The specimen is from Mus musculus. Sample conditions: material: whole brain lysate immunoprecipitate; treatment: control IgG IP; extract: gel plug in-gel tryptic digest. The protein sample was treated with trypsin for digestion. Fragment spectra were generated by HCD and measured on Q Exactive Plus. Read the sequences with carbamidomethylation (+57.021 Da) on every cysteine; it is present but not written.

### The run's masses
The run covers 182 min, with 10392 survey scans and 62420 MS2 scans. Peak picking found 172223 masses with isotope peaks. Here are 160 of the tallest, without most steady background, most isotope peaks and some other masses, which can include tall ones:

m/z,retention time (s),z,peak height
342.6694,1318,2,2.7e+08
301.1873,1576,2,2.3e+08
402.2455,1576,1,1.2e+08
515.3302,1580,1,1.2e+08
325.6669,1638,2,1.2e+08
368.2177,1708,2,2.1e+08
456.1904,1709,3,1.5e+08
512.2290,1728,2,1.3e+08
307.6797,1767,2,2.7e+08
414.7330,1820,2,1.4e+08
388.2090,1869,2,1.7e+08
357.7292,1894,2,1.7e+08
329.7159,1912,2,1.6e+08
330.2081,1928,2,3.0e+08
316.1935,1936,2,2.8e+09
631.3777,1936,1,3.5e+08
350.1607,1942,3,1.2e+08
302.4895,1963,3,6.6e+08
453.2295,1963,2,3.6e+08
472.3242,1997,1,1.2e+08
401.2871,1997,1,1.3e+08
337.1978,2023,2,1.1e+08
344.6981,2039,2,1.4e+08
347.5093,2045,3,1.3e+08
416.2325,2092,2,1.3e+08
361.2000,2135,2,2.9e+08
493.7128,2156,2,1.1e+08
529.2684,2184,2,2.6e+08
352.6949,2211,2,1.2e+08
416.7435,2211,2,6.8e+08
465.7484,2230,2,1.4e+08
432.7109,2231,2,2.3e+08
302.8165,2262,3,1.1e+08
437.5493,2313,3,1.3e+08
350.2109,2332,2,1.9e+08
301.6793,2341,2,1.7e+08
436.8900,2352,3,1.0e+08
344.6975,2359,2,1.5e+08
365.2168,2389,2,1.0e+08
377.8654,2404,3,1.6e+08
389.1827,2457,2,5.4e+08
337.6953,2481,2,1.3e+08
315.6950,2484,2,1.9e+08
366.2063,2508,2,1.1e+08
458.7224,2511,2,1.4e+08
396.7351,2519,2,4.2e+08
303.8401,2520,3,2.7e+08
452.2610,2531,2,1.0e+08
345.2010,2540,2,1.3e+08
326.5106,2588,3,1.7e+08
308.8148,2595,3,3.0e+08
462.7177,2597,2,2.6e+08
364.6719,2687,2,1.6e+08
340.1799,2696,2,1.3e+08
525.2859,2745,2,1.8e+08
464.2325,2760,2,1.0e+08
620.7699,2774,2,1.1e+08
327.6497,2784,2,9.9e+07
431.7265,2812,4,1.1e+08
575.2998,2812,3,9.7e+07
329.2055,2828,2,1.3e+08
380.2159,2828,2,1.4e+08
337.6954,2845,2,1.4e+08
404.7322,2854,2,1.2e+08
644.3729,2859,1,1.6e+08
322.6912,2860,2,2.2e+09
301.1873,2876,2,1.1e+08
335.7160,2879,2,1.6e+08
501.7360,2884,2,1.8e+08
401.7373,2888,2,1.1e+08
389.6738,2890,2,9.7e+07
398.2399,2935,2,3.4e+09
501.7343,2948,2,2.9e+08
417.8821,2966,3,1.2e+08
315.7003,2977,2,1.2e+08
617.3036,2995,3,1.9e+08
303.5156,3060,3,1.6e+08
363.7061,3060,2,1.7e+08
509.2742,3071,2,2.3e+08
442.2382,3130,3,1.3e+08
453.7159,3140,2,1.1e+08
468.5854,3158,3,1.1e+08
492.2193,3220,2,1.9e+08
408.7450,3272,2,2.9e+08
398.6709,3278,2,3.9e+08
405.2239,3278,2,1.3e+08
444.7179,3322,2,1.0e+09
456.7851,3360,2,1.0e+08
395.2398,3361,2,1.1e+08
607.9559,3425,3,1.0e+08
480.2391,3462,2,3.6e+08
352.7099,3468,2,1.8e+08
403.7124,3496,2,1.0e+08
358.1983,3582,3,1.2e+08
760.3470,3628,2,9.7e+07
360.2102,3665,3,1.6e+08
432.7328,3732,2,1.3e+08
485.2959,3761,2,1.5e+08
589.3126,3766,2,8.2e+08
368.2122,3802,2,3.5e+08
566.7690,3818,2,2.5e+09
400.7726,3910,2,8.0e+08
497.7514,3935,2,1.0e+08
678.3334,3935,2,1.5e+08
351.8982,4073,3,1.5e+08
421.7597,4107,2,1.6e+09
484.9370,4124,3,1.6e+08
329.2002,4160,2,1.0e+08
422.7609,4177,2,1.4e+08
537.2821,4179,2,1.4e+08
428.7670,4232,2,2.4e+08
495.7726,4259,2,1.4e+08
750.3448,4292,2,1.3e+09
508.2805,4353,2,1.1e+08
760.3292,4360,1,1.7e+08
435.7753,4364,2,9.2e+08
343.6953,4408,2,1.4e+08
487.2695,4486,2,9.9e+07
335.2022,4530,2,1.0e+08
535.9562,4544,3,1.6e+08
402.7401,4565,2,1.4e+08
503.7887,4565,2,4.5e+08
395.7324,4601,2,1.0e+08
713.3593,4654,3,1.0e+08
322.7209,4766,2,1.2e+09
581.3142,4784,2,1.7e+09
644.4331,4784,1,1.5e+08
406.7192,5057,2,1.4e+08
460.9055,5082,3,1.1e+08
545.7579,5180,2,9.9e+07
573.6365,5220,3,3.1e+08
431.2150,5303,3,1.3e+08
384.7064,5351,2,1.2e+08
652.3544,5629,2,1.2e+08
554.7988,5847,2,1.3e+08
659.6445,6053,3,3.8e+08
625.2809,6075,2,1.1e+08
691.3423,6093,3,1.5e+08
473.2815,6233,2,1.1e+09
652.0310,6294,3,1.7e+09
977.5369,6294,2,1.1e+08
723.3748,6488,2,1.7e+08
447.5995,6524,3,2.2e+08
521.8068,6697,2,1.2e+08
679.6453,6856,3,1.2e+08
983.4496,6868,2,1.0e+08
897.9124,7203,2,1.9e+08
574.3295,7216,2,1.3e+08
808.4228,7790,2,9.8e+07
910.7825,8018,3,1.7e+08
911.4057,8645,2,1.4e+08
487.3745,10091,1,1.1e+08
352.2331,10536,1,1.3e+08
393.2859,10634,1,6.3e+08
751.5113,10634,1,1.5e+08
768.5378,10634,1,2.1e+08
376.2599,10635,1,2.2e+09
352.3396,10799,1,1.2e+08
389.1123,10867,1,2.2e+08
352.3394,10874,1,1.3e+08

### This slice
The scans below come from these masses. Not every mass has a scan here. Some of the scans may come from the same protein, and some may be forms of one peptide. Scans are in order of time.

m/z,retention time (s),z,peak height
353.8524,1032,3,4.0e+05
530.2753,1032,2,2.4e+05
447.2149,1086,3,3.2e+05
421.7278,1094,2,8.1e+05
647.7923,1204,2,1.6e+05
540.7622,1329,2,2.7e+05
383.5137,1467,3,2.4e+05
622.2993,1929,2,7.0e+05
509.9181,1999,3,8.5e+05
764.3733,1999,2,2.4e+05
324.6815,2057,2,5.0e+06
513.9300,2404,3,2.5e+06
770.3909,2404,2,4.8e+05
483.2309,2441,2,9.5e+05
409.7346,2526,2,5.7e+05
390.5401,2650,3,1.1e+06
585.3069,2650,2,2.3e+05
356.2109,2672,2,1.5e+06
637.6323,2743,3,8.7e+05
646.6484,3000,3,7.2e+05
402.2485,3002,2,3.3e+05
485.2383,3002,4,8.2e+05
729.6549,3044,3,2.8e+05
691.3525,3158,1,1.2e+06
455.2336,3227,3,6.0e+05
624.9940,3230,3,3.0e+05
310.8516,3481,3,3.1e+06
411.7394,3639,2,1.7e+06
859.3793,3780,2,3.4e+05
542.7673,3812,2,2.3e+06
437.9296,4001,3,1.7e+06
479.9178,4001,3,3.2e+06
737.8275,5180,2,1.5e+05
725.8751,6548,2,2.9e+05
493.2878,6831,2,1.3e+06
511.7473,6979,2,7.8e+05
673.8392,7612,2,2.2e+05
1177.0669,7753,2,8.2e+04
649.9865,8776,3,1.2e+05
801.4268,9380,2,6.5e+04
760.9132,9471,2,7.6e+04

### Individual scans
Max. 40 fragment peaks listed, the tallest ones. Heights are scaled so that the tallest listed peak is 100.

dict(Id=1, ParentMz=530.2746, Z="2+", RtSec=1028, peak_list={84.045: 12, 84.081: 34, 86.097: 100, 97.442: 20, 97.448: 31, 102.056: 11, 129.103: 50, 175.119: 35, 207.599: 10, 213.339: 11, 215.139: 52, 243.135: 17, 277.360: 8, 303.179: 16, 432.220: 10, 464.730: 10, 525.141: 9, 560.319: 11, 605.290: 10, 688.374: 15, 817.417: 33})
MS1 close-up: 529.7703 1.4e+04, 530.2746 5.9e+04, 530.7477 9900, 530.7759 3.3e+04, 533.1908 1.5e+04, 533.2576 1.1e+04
What each peak is: 175.119: y1+ +R, 303.179: y2+ +Q, 432.220: y3+ +E, 560.319: y4+ +K, 688.374: y5+ +Q, 817.417: y6+ +E, 243.135: b2+ +IE, 464.730: y7-H2O++, 215.139: a2+, 84.045: imm(E-H2O), 84.081: imm(K-NH3), 86.097: imm(L/I), 102.056: imm(E)
Suggested sequence: IEEQKEQR [99%]
From: Traf2 and NCK-interacting protein kinase (Tnik, P83510)

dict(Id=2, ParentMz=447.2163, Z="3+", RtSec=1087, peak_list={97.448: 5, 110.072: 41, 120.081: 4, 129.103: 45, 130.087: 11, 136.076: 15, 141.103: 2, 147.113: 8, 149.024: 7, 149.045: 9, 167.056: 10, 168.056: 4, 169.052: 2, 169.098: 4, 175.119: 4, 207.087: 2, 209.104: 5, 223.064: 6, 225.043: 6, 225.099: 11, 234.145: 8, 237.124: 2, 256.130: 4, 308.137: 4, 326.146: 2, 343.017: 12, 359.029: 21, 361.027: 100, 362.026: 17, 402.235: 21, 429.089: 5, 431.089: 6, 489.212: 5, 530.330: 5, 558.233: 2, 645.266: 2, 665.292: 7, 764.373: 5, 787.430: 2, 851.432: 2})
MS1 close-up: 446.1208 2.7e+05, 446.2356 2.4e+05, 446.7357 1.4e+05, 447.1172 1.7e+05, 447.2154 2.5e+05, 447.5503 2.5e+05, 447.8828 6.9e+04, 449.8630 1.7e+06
What each peak is: 147.113: y1+ +K, 234.145: y2+ +S, 402.235: y4+ +PA, 530.330: y5+ +K, 851.432: y8+ +SSM[+15.9949], 225.099: b2+ +HS, 326.146: b3+ +T, 489.212: b4+ +Y, 129.103: y1-H2O+, 130.087: y1-NH3+, 787.430: y8-CH4SO+, 207.087: b2-H2O+, 308.137: b3-H2O+, 558.233: b5-H2O+, 645.266: b6-H2O+, 256.130: PAS internal, 110.072: imm(H), 136.076: imm(Y)
Suggested sequence: HSTYSSM[+15.9949]KPASK [99%]
From: Cytospin-B (Specc1, Q5SXY1)

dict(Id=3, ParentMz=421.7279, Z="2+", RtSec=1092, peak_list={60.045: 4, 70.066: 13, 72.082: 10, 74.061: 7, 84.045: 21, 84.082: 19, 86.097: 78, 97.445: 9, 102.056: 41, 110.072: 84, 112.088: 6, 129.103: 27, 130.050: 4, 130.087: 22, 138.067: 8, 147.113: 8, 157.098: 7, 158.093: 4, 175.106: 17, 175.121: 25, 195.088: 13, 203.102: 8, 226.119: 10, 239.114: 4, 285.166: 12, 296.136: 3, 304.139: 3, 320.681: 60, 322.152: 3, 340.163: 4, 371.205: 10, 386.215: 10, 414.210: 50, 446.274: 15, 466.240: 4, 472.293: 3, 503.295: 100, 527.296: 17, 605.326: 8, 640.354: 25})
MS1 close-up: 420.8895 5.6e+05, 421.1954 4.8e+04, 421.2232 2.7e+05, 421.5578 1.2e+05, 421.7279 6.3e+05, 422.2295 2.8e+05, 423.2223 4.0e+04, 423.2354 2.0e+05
What each peak is: 175.121: y1+ +R, 446.274: y4+ +SAL, 503.295: y5+ +G, 640.354: y6+ +H, 320.681: y6++, 371.205: y7++ +T, 203.102: b2+ +TT, 340.163: b3+ +H, 158.093: y1-NH3+, 322.152: b3-H2O+, 74.061: a1+, 175.106: a2+, 195.088: HG internal, 239.114: TH internal, 296.136: THG internal, 60.045: imm(S), 86.097: imm(L/I), 110.072: imm(H), 112.088: imm(R-NH3)
Suggested sequence: TTHGSALR [99%]
From: Cytospin-B (Specc1, Q5SXY1)

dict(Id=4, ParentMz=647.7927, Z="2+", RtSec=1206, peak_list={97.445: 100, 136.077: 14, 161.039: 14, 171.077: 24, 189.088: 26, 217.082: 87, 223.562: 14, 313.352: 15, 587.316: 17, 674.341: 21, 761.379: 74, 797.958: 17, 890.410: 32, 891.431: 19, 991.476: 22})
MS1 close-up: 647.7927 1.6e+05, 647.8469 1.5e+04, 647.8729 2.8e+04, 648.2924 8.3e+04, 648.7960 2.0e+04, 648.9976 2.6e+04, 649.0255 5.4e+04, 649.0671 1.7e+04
What each peak is: 587.316: y6+, 674.341: y7+ +S, 761.379: y8+ +S, 890.410: y9+ +E, 991.476: y10+ +T, 217.082: b2+ +TD, 189.088: a2+
Suggested sequence: TDSTESSGAQSPK [99%]
From: a variant or close relative of Adenomatous polyposis coli protein (Apc, Q61315)

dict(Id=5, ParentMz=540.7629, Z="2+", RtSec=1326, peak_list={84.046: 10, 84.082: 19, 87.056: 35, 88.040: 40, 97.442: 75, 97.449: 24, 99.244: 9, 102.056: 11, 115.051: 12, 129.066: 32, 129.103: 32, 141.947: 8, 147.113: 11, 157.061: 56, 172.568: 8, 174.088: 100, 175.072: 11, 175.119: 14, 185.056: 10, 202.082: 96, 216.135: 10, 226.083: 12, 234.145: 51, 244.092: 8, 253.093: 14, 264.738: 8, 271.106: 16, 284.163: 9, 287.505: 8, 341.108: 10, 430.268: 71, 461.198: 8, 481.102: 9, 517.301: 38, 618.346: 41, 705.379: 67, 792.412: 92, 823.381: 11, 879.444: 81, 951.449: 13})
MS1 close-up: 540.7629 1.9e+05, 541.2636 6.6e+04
What each peak is: 147.113: y1+ +K, 234.145: y2+ +S, 430.268: y4+ +PV, 517.301: y5+ +S, 618.346: y6+ +T, 705.379: y7+ +S, 792.412: y8+ +S, 879.444: y9+ +S, 202.082: b2+ +NS, 129.103: y1-H2O+, 216.135: y2-H2O+, 185.056: b2-NH3+, 271.106: b3-H2O+, 87.056: a1+, 174.088: a2+, 157.061: SS-H2O internal, 175.072: SS internal, 284.163: SPV internal, 84.082: imm(K-NH3)
Suggested sequence: NSSSSTSPVSK [99%]
From: Adenomatous polyposis coli protein (Apc, Q61315)

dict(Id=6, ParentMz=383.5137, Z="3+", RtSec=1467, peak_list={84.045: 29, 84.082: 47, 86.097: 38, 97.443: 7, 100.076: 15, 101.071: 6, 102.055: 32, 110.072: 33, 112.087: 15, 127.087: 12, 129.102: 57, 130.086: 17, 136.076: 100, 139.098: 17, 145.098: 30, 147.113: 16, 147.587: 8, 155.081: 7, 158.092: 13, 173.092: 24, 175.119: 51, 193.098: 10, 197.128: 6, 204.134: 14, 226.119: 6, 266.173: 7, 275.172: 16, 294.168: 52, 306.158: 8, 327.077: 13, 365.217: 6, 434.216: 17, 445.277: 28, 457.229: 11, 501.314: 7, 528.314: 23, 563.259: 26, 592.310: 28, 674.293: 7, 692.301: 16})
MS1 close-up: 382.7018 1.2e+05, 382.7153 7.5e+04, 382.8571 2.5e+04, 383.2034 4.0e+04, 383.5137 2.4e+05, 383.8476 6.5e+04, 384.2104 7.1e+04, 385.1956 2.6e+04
What each peak is: 175.119: y1+ +R, 306.158: y2+ +M, 434.216: y3+ +Q, 563.259: y4+ +E, 692.301: y5+ +E, 294.168: b2+ +RH, 147.587: b2++, 457.229: b3+ +Y, 158.092: y1-NH3+, 674.293: y5-H2O+, 266.173: a2+, 84.045: imm(E-H2O), 101.071: imm(Q), 102.055: imm(E), 110.072: imm(H), 112.087: imm(R-NH3), 136.076: imm(Y)
Suggested sequence: RHYEEQMR [99%]
From: Traf2 and NCK-interacting protein kinase (Tnik, P83510)

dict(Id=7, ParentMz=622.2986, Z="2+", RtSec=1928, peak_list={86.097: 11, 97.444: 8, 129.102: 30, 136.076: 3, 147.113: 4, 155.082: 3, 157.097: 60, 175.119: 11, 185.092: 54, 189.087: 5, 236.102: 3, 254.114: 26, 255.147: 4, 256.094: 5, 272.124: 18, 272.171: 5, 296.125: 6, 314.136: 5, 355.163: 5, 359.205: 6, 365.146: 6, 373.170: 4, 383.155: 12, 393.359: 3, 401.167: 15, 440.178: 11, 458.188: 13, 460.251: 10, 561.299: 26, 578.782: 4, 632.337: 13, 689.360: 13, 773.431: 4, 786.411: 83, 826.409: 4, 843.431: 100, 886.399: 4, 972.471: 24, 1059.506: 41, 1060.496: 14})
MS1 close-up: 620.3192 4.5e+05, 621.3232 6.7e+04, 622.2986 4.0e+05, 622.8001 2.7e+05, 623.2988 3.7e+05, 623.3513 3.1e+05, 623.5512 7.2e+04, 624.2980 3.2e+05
What each peak is: 175.119: y1+ +R, 272.171: y2+ +P, 359.205: y3+ +S, 460.251: y4+ +T, 561.299: y5+ +T, 632.337: y6+ +A, 689.360: y7+ +G, 786.411: y8+ +P, 843.431: y9+ +G, 972.471: y10+ +E, 1059.506: y11+ +S, 578.782: y12++ +P, 185.092: b2+ +SP, 272.124: b3+ +S, 401.167: b4+ +E, 458.188: b5+ +G, 255.147: y2-NH3+, 826.409: y9-NH3+, 254.114: b3-H2O+, 383.155: b4-H2O+, 440.178: b5-H2O+, 157.097: a2+, 373.170: a4+, 155.082: GP internal, 189.087: TS internal, 296.125: PSE-H2O internal, 314.136: PSE internal
Suggested sequence: SPSEGPGATTSPR [99%]
From: Adenomatous polyposis coli protein (Apc, Q61315)

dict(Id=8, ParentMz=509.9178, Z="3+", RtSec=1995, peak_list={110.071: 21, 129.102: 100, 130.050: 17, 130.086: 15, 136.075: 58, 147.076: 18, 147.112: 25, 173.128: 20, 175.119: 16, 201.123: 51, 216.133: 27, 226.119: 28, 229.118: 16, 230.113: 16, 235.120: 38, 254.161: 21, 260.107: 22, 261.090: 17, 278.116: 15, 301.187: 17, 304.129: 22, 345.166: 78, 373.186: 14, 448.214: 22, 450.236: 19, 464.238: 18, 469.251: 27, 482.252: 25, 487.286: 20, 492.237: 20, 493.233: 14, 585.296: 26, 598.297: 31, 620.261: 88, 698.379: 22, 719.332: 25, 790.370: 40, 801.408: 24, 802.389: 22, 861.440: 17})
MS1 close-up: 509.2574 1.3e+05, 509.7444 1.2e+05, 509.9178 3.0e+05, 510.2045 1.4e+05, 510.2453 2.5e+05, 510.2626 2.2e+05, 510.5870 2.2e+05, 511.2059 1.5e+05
What each peak is: 147.112: y1+ +K, 301.187: y3+ +GP, 487.286: y5+ +SV, 801.408: y8+ +DAQ, 254.161: b2+ +RP, 469.251: b4+ +SQ, 598.297: b5+ +E, 129.102: y1-H2O+, 130.086: y1-NH3+
Suggested sequence: RPSQEEDAQSVGPK [99%]
From: Cryptochrome-1 (Cry1, P97784)

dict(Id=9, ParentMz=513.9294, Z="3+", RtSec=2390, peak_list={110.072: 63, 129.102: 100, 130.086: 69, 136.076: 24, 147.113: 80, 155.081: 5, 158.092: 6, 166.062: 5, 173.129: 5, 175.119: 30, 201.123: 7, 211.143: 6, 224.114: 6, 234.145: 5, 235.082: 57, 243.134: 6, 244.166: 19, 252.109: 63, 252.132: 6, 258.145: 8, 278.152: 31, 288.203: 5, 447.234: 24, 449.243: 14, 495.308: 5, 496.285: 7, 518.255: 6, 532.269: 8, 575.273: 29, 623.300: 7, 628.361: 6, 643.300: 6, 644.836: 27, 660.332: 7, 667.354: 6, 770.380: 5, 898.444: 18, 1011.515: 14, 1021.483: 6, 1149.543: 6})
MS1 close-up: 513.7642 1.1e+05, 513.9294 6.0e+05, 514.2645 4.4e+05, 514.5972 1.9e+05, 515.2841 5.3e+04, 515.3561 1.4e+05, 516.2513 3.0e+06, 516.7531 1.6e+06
What each peak is: 147.113: y1+ +K, 278.152: y2+ +M, 644.836: y11++, 252.109: b2+ +NH, 623.300: b5+ +SQR, 1021.483: b9+, 1149.543: b10+ +Q, 575.273: b10++, 129.102: y1-H2O+, 130.086: y1-NH3+, 235.082: b2-NH3+, 224.114: a2+, 110.072: imm(H)
Suggested sequence: NHSQRPATEQLMK [99%]
From: Traf2 and NCK-interacting protein kinase (Tnik, P83510)

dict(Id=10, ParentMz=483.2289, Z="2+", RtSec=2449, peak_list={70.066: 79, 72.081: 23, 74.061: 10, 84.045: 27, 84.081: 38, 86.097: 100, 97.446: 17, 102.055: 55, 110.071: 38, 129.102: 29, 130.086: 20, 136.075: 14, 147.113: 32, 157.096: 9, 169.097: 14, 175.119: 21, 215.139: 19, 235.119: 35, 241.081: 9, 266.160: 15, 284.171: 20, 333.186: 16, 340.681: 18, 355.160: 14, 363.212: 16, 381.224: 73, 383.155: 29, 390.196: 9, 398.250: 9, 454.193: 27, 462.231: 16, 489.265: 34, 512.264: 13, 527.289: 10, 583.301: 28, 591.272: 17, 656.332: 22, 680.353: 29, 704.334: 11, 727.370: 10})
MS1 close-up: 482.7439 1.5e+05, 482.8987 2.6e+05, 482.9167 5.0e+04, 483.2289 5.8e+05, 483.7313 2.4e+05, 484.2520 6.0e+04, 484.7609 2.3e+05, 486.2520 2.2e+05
What each peak is: 147.113: y1+ +K, 284.171: y2+ +H, 381.224: y3+ +P, 512.264: y4+ +M, 583.301: y5+ +A, 680.353: y6+ +P, 340.681: y6++, 383.155: b4+, 454.193: b5+ +A, 129.102: y1-H2O+, 130.086: y1-NH3+, 266.160: y2-H2O+, 363.212: y3-H2O+, 84.045: a1+, 355.160: a4+, 169.097: PA internal, 235.119: PH internal, 70.066: imm(P), 84.081: imm(K-NH3), 110.071: imm(H)
Suggested sequence: [-17.0265]-QSSPAMPHK [99%]
From: Traf2 and NCK-interacting protein kinase (Tnik, P83510)

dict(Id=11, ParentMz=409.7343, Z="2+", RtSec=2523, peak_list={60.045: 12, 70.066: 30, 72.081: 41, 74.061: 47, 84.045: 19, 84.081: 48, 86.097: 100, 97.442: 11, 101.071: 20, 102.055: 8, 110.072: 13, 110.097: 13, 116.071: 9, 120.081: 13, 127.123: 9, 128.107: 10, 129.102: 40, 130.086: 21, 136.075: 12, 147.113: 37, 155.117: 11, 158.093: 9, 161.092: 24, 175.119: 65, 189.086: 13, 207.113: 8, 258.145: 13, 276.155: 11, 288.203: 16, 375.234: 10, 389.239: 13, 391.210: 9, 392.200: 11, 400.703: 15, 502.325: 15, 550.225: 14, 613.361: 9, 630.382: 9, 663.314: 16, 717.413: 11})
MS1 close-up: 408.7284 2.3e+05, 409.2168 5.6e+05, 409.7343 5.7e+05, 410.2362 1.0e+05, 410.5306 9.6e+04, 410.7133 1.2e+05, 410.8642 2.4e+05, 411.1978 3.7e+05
What each peak is: 147.113: y1+ +K, 276.155: y2+ +E, 389.239: y3+ +L, 502.325: y4+ +L, 630.382: y5+ +Q, 717.413: y6+ +S, 189.086: b2+ +TS, 129.102: y1-H2O+, 130.086: y1-NH3+, 258.145: y2-H2O+, 613.361: y5-NH3+, 74.061: a1+, 161.092: a2+, 60.045: imm(S), 84.045: imm(E-H2O), 84.081: imm(K-NH3), 86.097: imm(L/I), 101.071: imm(Q), 102.055: imm(E)
Suggested sequence: TSQLLEK [99%]
From: Dynactin subunit 1 (Dctn1, O08788)

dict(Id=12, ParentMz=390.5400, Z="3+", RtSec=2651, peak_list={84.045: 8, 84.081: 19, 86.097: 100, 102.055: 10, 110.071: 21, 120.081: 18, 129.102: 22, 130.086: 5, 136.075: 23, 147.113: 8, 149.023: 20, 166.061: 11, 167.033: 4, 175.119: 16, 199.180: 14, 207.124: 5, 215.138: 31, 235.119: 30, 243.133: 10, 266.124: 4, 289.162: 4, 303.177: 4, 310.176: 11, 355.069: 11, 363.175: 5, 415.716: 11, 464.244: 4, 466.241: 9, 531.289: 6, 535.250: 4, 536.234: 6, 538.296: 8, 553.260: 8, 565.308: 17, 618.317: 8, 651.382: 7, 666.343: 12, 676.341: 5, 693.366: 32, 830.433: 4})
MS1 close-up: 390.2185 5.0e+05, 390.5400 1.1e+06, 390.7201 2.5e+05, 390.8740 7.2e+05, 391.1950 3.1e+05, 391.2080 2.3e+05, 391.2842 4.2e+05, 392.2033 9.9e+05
What each peak is: 175.119: y1+ +R, 303.177: y3+ +GA, 466.241: y4+ +Y, 565.308: y5+ +V, 693.366: y6+ +Q, 415.716: y7++ +H, 464.244: y8++ +P, 243.133: b2+ +LE, 676.341: y6-NH3+, 215.138: a2+, 207.124: PH-CO internal, 235.119: PH internal, 266.124: HQ internal, 363.175: PHQ internal, 84.045: imm(E-H2O), 86.097: imm(L/I), 102.055: imm(E), 110.071: imm(H), 136.075: imm(Y)
Suggested sequence: LEPHQVYGAR [99%]
From: Rho GTPase-activating protein 32 (Arhgap32, Q811P8)

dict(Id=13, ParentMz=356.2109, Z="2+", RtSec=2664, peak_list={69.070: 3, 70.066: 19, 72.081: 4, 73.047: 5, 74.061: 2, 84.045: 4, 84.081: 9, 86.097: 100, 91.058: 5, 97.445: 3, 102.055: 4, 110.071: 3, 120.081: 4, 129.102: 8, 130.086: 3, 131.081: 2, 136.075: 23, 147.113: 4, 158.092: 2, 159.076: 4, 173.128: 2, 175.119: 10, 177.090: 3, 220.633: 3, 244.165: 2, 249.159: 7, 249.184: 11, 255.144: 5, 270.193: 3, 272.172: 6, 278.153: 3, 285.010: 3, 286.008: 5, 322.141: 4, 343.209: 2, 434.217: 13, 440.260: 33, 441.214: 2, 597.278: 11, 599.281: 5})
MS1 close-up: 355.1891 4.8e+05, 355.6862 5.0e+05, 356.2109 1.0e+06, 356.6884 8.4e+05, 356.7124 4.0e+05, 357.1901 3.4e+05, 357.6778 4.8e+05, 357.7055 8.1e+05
What each peak is: 175.119: y1+ +R, 272.172: y2+ +P, 343.209: y3+ +A, 440.260: y4+ +P, 220.633: y4++, 159.076: b2+ +TG, 158.092: y1-NH3+, 255.144: y2-NH3+, 74.061: a1+, 131.081: a2+, 244.165: a3+, 70.066: imm(P), 86.097: imm(L/I)
Suggested sequence: TGIPAPR [98%]
From: Cytospin-B (Specc1, Q5SXY1)

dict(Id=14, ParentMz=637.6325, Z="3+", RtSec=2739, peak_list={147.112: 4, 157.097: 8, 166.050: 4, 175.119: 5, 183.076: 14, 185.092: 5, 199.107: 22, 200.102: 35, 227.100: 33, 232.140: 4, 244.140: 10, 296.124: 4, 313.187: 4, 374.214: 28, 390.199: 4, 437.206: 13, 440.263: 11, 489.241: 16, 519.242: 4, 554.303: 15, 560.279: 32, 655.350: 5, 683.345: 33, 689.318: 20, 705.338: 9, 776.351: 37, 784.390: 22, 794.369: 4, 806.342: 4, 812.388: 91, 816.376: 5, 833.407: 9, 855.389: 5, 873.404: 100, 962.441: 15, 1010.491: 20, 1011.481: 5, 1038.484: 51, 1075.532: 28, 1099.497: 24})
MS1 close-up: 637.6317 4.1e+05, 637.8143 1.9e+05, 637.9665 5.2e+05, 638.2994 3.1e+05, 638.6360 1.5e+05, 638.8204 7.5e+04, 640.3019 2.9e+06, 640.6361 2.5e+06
What each peak is: 175.119: y1+ +R, 232.140: y2+ +G, 374.214: y4+ +AA, 489.241: y5+ +D, 560.279: y6+ +A, 689.318: y7+ +E, 776.351: y8+ +S, 873.404: y9+ +P, 437.206: y9++, 1099.497: y11+ +PE, 244.140: b2+ +SR, 440.263: b4+ +PV, 554.303: b5+ +N, 683.345: b6+ +E, 812.388: b7+ +E, 1038.484: b9+ +PE, 855.389: y9-H2O+, 655.350: a6+, 784.390: a7+, 1010.491: a9+, 157.097: PS-CO internal, 185.092: PS internal, 200.102: AAG internal
Suggested sequence: SRPVNEEPEPSEADAAGR [99%]
From: a variant or close relative of Cytospin-B (Specc1, Q5SXY1)

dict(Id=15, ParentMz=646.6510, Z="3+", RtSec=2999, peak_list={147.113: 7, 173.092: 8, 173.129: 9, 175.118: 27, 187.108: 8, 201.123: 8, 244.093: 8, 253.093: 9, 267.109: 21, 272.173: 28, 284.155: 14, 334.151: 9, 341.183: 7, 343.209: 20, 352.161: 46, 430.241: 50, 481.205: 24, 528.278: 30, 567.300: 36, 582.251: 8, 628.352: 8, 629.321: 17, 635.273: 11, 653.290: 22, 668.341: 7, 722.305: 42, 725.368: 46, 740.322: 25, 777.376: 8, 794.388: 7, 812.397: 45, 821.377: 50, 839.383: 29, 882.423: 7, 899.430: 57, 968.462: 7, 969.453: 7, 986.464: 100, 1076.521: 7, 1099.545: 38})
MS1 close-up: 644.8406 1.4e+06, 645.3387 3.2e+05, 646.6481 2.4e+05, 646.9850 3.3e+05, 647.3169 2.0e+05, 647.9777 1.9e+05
What each peak is: 175.118: y1+ +R, 272.173: y2+ +P, 343.209: y3+ +A, 430.241: y4+ +S, 567.300: y5+ +H, 284.155: y5++, 668.341: y6+ +T, 725.368: y7+ +G, 812.397: y8+ +S, 899.430: y9+ +S, 986.464: y10+ +S, 1099.545: y11+ +L, 352.161: b3+ +VDH, 481.205: b4+ +E, 582.251: b5+ +T, 653.290: b6+ +A, 740.322: b7+ +S, 839.383: b8+ +V, 882.423: b18++, 794.388: y8-H2O+, 968.462: y10-H2O+, 969.453: y10-NH3+, 334.151: b3-H2O+, 635.273: b6-H2O+, 722.305: b7-H2O+, 821.377: b8-H2O+, 187.108: a2+, 173.092: TA internal, 173.129: LS-CO internal, 201.123: LS internal, 253.093: DH internal, 267.109: HE internal
Suggested sequence: VDHETASVLSSSGTHSAPR [99%]
From: Adenomatous polyposis coli protein (Apc, Q61315)

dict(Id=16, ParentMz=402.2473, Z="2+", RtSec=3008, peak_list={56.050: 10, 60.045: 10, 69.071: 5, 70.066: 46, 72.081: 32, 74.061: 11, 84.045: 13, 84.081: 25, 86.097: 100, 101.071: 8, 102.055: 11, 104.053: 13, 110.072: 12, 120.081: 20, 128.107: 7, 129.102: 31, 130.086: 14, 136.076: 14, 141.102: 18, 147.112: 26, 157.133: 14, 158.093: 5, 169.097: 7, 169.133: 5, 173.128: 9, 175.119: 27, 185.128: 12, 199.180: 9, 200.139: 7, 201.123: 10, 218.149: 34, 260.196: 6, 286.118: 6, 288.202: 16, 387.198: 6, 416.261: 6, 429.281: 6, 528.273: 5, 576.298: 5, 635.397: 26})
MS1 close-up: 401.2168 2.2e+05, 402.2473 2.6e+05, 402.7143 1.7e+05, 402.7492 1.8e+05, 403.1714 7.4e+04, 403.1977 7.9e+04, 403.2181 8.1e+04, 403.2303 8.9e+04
What each peak is: 175.119: y1+ +R, 288.202: y2+ +L, 635.397: y5+ +PLH, 169.097: b2+ +AP, 158.093: y1-NH3+, 141.102: a2+, 70.066: imm(P), 86.097: imm(L/I), 110.072: imm(H)
Suggested sequence: APPLHLR [25%]
From: Rho GTPase-activating protein 32 (Arhgap32, Q811P8), if the peptide is right

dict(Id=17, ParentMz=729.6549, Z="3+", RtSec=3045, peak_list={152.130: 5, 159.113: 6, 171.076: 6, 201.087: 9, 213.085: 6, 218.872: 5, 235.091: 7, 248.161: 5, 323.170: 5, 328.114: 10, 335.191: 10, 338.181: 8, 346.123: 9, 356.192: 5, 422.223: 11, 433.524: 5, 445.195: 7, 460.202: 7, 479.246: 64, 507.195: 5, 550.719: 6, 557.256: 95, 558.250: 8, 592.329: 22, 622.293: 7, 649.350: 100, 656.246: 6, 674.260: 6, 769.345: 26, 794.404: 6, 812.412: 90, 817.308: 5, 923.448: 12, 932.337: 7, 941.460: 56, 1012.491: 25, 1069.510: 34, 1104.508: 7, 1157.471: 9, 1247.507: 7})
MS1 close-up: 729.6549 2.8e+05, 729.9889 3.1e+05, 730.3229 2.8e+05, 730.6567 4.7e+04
What each peak is: 248.161: y2+ +TK, 335.191: y3+ +S, 422.223: y4+ +S, 479.246: y5+ +G, 592.329: y6+ +I, 649.350: y7+ +G, 812.412: y8+ +Y, 941.460: y9+ +E, 1012.491: y10+ +A, 1069.510: y11+ +G, 769.345: b7+, 794.404: y8-H2O+, 923.448: y9-H2O+, 622.293: b6-H2O+, 550.719: b10-H2O++, 159.113: a2+, 201.087: AE internal
Suggested sequence: VSTHSQEM[+15.9949]DSGAEYGIGSSTK [99%]
From: Traf2 and NCK-interacting protein kinase (Tnik, P83510)

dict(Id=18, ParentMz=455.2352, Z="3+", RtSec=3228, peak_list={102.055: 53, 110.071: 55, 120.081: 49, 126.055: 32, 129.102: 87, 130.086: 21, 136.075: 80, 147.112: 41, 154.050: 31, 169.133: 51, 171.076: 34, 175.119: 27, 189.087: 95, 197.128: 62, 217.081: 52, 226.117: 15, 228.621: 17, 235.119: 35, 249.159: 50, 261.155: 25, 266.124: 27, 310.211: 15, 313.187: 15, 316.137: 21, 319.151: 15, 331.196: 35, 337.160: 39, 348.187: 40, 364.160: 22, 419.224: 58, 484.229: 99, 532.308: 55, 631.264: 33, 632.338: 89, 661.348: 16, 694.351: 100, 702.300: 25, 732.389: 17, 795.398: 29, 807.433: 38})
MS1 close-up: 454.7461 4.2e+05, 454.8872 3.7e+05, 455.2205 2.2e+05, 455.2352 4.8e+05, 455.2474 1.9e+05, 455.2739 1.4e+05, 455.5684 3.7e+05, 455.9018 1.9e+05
What each peak is: 147.112: y1+ +K, 331.196: y3+ +PS, 694.351: y6+ +PHE, 807.433: y7+ +L, 217.081: b2+ +SE, 129.102: y1-H2O+, 130.086: y1-NH3+, 313.187: y3-H2O+, 189.087: a2+, 310.211: PVL internal, 364.160: PHE internal, 102.055: imm(E), 110.071: imm(H)
Suggested sequence: SEGSPVLPHEPSK [90%]
From: Traf2 and NCK-interacting protein kinase (Tnik, P83510)

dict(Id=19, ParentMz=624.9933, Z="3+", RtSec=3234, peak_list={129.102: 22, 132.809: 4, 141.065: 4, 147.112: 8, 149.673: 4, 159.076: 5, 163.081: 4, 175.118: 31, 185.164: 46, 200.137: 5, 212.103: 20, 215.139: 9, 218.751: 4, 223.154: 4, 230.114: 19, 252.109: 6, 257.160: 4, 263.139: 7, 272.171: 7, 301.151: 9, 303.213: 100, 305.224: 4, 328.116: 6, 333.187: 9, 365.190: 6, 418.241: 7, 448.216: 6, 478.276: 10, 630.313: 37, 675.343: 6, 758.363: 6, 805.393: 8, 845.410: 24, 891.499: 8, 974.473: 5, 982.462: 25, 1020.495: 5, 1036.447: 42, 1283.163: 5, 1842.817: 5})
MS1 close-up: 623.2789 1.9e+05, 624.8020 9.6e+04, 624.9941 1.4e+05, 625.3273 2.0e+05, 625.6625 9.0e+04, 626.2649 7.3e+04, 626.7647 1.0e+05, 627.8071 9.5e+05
What each peak is: 175.118: y1+ +R, 303.213: y2+ +K, 418.241: y3+ +D, 630.313: y5+ +PD, 845.410: y7+ +SQ, 982.462: y8+ +H, 159.076: b2+ +AS, 230.114: b3+ +A, 301.151: b4+ +A, 891.499: b9+, 141.065: b2-H2O+, 212.103: b3-H2O+, 252.109: HN internal, 328.116: PDD internal, 365.190: LHN internal, 478.276: LHNI internal
Suggested sequence: ASAALHNIIHSQPDDKR [99%]
From: Adenomatous polyposis coli protein (Apc, Q61315)

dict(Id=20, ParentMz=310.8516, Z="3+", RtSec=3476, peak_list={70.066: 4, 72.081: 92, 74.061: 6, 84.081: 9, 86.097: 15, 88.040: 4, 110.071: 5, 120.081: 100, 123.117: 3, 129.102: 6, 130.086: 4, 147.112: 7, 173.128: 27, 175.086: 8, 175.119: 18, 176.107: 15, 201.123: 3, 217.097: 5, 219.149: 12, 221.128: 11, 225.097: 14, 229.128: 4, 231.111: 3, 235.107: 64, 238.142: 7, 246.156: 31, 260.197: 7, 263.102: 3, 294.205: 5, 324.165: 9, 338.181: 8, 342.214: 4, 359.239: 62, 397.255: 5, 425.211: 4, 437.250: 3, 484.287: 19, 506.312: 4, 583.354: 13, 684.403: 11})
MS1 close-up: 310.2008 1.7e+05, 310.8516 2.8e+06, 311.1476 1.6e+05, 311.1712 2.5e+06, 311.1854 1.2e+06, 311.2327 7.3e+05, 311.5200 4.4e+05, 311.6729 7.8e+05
What each peak is: 147.112: y1+ +K, 74.061: y1++, 260.197: y2+ +I, 397.255: y3+ +H, 484.287: y4+ +S, 583.354: y5+ +V, 684.403: y6+ +T, 129.102: y1-H2O+, 130.086: y1-NH3+, 219.149: a2+, 173.128: TV-CO internal, 201.123: TV internal, 225.097: SH internal, 324.165: VSH internal, 338.181: SHI internal, 425.211: TVSH internal, 437.250: VSHI internal, 72.081: imm(V), 84.081: imm(K-NH3), 86.097: imm(L/I), 110.071: imm(H), 120.081: imm(F)
Suggested sequence: VFTVSHIK [99%]
From: Synaptic vesicle glycoprotein 2B (Sv2b, Q8BG39)

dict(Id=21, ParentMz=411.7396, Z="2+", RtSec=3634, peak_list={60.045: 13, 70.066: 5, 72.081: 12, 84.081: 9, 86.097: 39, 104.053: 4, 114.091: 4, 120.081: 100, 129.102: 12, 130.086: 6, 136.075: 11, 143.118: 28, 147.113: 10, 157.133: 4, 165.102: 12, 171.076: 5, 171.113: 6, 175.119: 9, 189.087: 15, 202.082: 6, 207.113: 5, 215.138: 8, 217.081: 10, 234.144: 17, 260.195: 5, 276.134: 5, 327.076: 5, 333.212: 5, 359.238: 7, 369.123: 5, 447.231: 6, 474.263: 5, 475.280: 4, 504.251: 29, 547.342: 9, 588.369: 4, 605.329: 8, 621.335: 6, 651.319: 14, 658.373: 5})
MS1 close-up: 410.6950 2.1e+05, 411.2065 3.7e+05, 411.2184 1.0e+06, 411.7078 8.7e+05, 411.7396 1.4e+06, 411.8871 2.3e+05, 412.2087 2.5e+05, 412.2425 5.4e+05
What each peak is: 147.113: y1+ +K, 234.144: y2+ +S, 333.212: y3+ +V, 547.342: y5+ +TL, 276.134: b2+ +FQ, 129.102: y1-H2O+, 130.086: y1-NH3+, 215.138: y4-NH3++, 658.373: y6-NH3+, 60.045: imm(S), 72.081: imm(V), 84.081: imm(K-NH3), 86.097: imm(L/I), 120.081: imm(F)
Suggested sequence: FQTLVSK [85%]
From: Cryptochrome-1 (Cry1, P97784)

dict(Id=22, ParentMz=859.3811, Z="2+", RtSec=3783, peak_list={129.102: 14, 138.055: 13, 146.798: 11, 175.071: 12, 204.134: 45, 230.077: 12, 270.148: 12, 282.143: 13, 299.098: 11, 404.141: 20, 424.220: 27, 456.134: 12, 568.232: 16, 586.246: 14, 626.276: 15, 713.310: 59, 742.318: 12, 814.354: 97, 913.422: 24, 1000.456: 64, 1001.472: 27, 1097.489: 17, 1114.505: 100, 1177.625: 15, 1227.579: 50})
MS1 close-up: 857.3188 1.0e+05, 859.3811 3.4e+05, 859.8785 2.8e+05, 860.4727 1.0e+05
What each peak is: 204.134: y2+ +GK, 424.220: y4+ +GY, 626.276: y6+ +SD, 713.310: y7+ +S, 814.354: y8+ +T, 913.422: y9+ +V, 1000.456: y10+ +S, 1114.505: y11+ +N, 1227.579: y12+ +L, 175.071: b2+ +SS, 404.141: b4+ +ND, 129.102: y1-H2O+, 586.246: b6-H2O+, 230.077: ND internal
Suggested sequence: SSNDSLNSVTSSDGYGK [99%]
From: Adenomatous polyposis coli protein (Apc, Q61315)

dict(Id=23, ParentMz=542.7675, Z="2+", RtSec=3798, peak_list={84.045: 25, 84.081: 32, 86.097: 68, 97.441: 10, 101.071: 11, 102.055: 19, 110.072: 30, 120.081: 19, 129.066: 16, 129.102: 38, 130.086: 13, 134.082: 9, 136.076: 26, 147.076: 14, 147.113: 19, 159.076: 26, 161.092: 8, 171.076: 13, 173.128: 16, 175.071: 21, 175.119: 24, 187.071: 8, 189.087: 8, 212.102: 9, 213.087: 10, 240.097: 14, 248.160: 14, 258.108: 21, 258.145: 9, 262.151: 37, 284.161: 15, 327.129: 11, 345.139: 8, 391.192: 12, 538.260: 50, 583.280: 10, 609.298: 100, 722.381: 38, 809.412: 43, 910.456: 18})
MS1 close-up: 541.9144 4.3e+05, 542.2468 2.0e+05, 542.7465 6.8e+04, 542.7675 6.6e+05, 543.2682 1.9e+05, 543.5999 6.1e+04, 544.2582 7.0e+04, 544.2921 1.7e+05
What each peak is: 175.119: y1+ +R, 262.151: y2+ +S, 391.192: y3+ +E, 538.260: y4+ +F, 609.298: y5+ +A, 722.381: y6+ +L, 809.412: y7+ +S, 910.456: y8+ +T, 175.071: b2+ +SS, 258.108: b3-H2O+, 345.139: b4-H2O+, 147.076: a2+, 161.092: ST-CO internal, 171.076: ST-H2O internal, 189.087: ST internal, 84.045: imm(E-H2O), 86.097: imm(L/I), 102.055: imm(E), 120.081: imm(F)
Suggested sequence: SSTSLAFESR [99%]
From: Cytospin-B (Specc1, Q5SXY1)

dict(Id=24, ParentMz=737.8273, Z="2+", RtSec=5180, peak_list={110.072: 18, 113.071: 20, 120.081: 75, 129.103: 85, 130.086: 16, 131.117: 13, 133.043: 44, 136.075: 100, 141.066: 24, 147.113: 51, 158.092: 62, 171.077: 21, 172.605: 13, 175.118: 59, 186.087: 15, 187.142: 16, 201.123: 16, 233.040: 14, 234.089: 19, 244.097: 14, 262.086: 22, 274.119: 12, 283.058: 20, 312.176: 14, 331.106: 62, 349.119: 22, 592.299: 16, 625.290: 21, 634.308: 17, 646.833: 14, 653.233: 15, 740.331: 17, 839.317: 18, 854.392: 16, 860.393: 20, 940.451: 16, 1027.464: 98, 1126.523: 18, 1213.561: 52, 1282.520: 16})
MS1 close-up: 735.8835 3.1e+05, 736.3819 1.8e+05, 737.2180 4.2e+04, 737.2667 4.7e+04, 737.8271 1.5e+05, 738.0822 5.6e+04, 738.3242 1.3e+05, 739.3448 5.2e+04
What each peak is: 175.118: y1+ +R, 625.290: y5+, 740.331: y6+ +D, 940.451: y8+ +SL, 1027.464: y9+ +S, 1126.523: y10+ +V, 1213.561: y11+ +S, 262.086: b2+ +CT, 349.119: b3+ +S, 158.092: y1-NH3+, 331.106: b3-H2O+, 1282.520: b12-H2O+, 133.043: a1+, 234.089: a2+, 201.123: SL internal, 120.081: imm(F)
Suggested sequence: CTSVSSLDSFESR [99%]
From: Adenomatous polyposis coli protein (Apc, Q61315)

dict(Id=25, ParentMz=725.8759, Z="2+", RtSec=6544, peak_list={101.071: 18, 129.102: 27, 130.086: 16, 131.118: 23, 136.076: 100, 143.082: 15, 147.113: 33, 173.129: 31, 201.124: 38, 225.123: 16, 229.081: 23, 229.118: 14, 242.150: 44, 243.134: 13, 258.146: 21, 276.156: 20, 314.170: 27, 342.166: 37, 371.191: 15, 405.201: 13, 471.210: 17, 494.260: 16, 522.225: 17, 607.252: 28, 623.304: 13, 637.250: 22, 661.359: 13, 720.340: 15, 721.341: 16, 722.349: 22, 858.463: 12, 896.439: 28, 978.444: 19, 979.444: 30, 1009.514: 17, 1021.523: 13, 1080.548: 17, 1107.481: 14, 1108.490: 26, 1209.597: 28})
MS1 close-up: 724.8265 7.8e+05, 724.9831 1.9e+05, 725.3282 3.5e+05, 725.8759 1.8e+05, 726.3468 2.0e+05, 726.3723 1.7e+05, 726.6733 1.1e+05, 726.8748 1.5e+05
What each peak is: 147.113: y1+ +K, 276.156: y2+ +E, 494.260: y4+ +AF, 623.304: y5+ +E, 405.201: y7++ +SV, 896.439: y8+ +S, 1009.514: y9+ +L, 1080.548: y10+ +A, 1209.597: y11+ +E, 242.150: b2+ +LQ, 371.191: b3+ +E, 129.102: y1-H2O+, 130.086: y1-NH3+, 258.146: y2-H2O+, 225.123: b2-NH3+, 314.170: EAL internal, 101.071: imm(Q)
Suggested sequence: LQEALSSVEAFEK [99%]
From: Trafficking protein particle complex subunit 10 (Trappc10, Q3TLI0)

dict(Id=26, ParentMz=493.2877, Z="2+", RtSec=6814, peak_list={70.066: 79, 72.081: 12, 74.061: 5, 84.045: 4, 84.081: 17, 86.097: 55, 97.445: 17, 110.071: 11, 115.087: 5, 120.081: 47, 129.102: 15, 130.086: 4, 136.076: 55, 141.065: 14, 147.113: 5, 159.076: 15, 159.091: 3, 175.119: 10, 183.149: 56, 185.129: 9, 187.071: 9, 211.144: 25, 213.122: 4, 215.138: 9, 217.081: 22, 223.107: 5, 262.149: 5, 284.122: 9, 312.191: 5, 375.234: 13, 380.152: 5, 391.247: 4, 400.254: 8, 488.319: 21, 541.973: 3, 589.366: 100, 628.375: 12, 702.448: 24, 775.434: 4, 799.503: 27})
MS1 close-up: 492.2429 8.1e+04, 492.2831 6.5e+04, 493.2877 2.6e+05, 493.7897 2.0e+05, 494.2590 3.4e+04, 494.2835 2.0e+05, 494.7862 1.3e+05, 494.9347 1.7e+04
What each peak is: 175.119: y1+ +R, 262.149: y2+ +S, 375.234: y3+ +L, 488.319: y4+ +I, 589.366: y5+ +T, 702.448: y6+ +L, 799.503: y7+ +P, 400.254: y7++, 187.071: b2+ +AD, 284.122: b3+ +P, 391.247: y7-H2O++, 159.076: a2+, 183.149: PL-CO internal, 211.144: PL internal, 215.138: LT internal, 312.191: PLT internal, 70.066: imm(P), 74.061: imm(T), 86.097: imm(L/I)
Suggested sequence: ADPLTILSR [99%]
From: Pannexin-2 (Panx2, Q6IMP4)

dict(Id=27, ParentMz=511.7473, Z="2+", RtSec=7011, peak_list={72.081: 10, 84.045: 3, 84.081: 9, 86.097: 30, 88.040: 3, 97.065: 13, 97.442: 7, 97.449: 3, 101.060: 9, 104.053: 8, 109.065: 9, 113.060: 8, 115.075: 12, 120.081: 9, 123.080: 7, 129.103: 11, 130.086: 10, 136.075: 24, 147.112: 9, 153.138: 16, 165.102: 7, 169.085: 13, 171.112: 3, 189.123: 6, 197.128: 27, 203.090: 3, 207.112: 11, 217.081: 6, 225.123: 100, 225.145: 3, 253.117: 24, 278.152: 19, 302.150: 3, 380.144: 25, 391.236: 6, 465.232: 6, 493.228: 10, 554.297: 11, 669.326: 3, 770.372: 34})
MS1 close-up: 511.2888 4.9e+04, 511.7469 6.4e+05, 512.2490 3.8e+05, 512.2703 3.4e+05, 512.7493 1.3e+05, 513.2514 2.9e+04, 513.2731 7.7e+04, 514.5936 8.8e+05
What each peak is: no ion series assigned
Suggested sequence: unassigned

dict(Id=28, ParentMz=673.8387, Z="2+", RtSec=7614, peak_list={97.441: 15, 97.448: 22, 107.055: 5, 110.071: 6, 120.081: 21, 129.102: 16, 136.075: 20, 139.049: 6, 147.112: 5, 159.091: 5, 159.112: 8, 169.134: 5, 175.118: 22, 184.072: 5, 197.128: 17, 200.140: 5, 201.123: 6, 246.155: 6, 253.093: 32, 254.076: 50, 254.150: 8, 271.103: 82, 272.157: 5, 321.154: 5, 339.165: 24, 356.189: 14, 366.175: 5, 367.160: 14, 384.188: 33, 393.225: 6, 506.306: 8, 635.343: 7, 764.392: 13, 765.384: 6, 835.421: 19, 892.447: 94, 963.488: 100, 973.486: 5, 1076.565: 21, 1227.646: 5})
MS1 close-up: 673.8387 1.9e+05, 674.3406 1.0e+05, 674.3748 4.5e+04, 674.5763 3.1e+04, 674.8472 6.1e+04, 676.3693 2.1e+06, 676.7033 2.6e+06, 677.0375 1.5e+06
What each peak is: 175.118: y1+ +R, 246.155: y2+ +A, 393.225: y3+ +F, 506.306: y4+ +L, 635.343: y5+ +E, 764.392: y6+ +E, 835.421: y7+ +A, 892.447: y8+ +G, 963.488: y9+ +A, 1076.565: y10+ +L, 271.103: b2+ +[+42.0106]-NN, 384.188: b3+ +L, 253.093: b2-H2O+, 254.076: b2-NH3+, 366.175: b3-H2O+, 367.160: b3-NH3+, 356.189: a3+, 120.081: imm(F)
Suggested sequence: [+42.0106]-NNLAGAEELFAR [40%]
From: Clathrin heavy chain 1 (Cltc, Q68FD5), if the peptide is right

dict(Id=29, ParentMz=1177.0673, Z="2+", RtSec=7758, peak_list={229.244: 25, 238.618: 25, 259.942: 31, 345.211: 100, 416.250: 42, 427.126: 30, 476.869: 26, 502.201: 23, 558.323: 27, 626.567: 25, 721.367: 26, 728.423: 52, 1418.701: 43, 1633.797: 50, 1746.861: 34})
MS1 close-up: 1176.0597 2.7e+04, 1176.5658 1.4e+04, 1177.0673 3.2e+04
What each peak is: 345.211: y3+ +PTK, 416.250: y4+ +A, 558.323: y6+ +AA, 728.423: y8+ +GL
Suggested sequence: SQEGGFLSQTEECGLGLAAAPTK isolated at M+2 [45%]; SQEGGFLSQ[+0.9840]TEECGLGLAAAPTK isolated at M+1 [10%]
Either deamidation, or the instrument picked a heavier isotope.
From: Pannexin-2 (Panx2, Q6IMP4), if the peptide is right

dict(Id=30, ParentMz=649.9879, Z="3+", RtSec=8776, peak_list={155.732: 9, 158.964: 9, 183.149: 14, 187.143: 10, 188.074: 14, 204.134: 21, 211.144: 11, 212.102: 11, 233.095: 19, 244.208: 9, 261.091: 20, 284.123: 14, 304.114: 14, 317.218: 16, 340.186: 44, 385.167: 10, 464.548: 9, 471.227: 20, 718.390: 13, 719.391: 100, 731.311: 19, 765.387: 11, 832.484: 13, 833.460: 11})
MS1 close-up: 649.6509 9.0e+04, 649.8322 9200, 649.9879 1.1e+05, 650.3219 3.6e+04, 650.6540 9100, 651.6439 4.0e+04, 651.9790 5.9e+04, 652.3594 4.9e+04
What each peak is: 204.134: y2+ +GK, 317.218: y3+ +I, 719.391: y7+, 832.484: y8+ +I, 261.091: b2+ +ME, 471.227: b4+ +PL, 731.311: b6+ +EM, 233.095: a2+, 183.149: PL-CO internal, 211.144: PL internal, 284.123: PAD internal, 304.114: TSD internal, 340.186: EPL internal
Suggested sequence: MEPLEMPADTITSDVIGK isolated at M+1 [90%]
From: Cryptochrome-1 (Cry1, P97784)

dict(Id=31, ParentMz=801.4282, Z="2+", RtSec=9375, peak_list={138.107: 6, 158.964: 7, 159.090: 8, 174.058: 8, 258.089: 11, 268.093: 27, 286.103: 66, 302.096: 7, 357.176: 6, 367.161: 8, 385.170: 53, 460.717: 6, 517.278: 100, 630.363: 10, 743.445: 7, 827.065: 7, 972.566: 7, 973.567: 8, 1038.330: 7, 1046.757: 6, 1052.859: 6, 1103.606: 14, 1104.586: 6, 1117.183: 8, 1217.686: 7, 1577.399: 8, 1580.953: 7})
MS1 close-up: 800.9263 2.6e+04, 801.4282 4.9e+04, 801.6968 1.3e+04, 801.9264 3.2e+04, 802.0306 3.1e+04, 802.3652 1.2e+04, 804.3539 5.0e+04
What each peak is: no ion series assigned
Suggested sequence: unassigned

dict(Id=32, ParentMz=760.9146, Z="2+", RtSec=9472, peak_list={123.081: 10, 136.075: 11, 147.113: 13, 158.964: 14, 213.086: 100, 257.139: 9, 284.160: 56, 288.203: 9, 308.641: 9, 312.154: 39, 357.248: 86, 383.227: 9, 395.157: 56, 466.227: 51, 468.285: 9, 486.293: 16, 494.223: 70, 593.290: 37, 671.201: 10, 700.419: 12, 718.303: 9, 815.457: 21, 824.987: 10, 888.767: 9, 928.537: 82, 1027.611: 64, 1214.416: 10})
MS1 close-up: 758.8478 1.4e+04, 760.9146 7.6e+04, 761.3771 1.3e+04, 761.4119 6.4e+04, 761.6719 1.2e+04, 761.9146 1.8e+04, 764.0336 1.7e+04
What each peak is: 147.113: y1+ +K, 357.248: y3+ +PL, 486.293: y4+ +E, 700.419: y6+ +TL, 815.457: y7+ +D, 928.537: y8+ +L, 1027.611: y9+ +V, 395.157: b4+, 494.223: b5+ +V, 593.290: b6+ +V, 468.285: y4-H2O+, 466.227: a5+, 213.086: PD internal, 312.154: PDV internal
Suggested sequence: [-17.0265]-QAPDVVLDTLEPLK [99%]
From: SLIT-ROBO Rho GTPase-activating protein 3 (Srgap3, Q812A2)

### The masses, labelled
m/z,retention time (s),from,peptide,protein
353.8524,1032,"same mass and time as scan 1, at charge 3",IEEQKEQR,Tnik
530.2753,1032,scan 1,IEEQKEQR,Tnik
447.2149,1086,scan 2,HSTYSSM[+15.9949]KPASK,Specc1
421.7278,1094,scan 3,TTHGSALR,Specc1
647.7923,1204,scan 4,TDSTESSGAQSPK,a variant or close relative of Apc
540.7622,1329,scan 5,NSSSSTSPVSK,Apc
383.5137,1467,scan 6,RHYEEQMR,Tnik
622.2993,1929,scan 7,SPSEGPGATTSPR,Apc
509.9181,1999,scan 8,RPSQEEDAQSVGPK,Cry1
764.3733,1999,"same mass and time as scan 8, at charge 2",RPSQEEDAQSVGPK,Cry1
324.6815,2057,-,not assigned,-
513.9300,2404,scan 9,NHSQRPATEQLMK,Tnik
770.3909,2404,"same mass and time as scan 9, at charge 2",NHSQRPATEQLMK,Tnik
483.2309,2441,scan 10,[-17.0265]-QSSPAMPHK,Tnik
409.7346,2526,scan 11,TSQLLEK,Dctn1
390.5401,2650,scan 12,LEPHQVYGAR,Arhgap32
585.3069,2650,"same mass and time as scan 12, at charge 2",LEPHQVYGAR,Arhgap32
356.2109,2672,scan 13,TGIPAPR,Specc1
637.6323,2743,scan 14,SRPVNEEPEPSEADAAGR,a variant or close relative of Specc1
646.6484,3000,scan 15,VDHETASVLSSSGTHSAPR,Apc
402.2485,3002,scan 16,APPLHLR (only a guess),"Arhgap32, if the peptide is right"
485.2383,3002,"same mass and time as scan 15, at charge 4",VDHETASVLSSSGTHSAPR,Apc
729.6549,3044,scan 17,VSTHSQEM[+15.9949]DSGAEYGIGSSTK,Tnik
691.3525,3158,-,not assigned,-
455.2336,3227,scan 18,SEGSPVLPHEPSK,Tnik
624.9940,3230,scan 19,ASAALHNIIHSQPDDKR,Apc
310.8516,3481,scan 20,VFTVSHIK,Sv2b
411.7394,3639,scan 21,FQTLVSK,Cry1
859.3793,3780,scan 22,SSNDSLNSVTSSDGYGK,Apc
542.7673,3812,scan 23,SSTSLAFESR,Specc1
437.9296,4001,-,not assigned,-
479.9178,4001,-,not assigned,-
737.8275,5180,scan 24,CTSVSSLDSFESR,Apc
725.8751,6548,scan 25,LQEALSSVEAFEK,Trappc10
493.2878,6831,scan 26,ADPLTILSR,Panx2
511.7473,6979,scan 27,not assigned,-
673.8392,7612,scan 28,[+42.0106]-NNLAGAEELFAR (only a guess),"Cltc, if the peptide is right"
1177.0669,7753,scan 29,SQEGGFLSQTEECGLGLAAAPTK isolated at M+2 (only a guess),"Panx2, if the peptide is right"
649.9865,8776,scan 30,MEPLEMPADTITSDVIGK isolated at M+1,Cry1
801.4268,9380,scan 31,not assigned,-
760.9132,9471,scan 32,[-17.0265]-QAPDVVLDTLEPLK,Srgap3

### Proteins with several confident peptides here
- Scans 1, 6, 9, 10, 17 and 18: 6 peptides of Traf2 and NCK-interacting protein kinase (Tnik, P83510). These scans cover residues 273-285, 395-402, 425-432, 517-525, 737-749 and 913-933 of its 1323 residues.
- Scans 2, 3, 13, 14 and 23: 5 peptides of Cytospin-B (Specc1, Q5SXY1) or of its close relatives.
- Scans 4, 5, 7, 15, 19, 22 and 24: 7 peptides of Adenomatous polyposis coli protein (Apc, Q61315) or of its close relatives.
- Scans 8, 21 and 30: 3 peptides of Cryptochrome-1 (Cry1, P97784). These scans cover residues 153-177 and 586-599 of its 606 residues.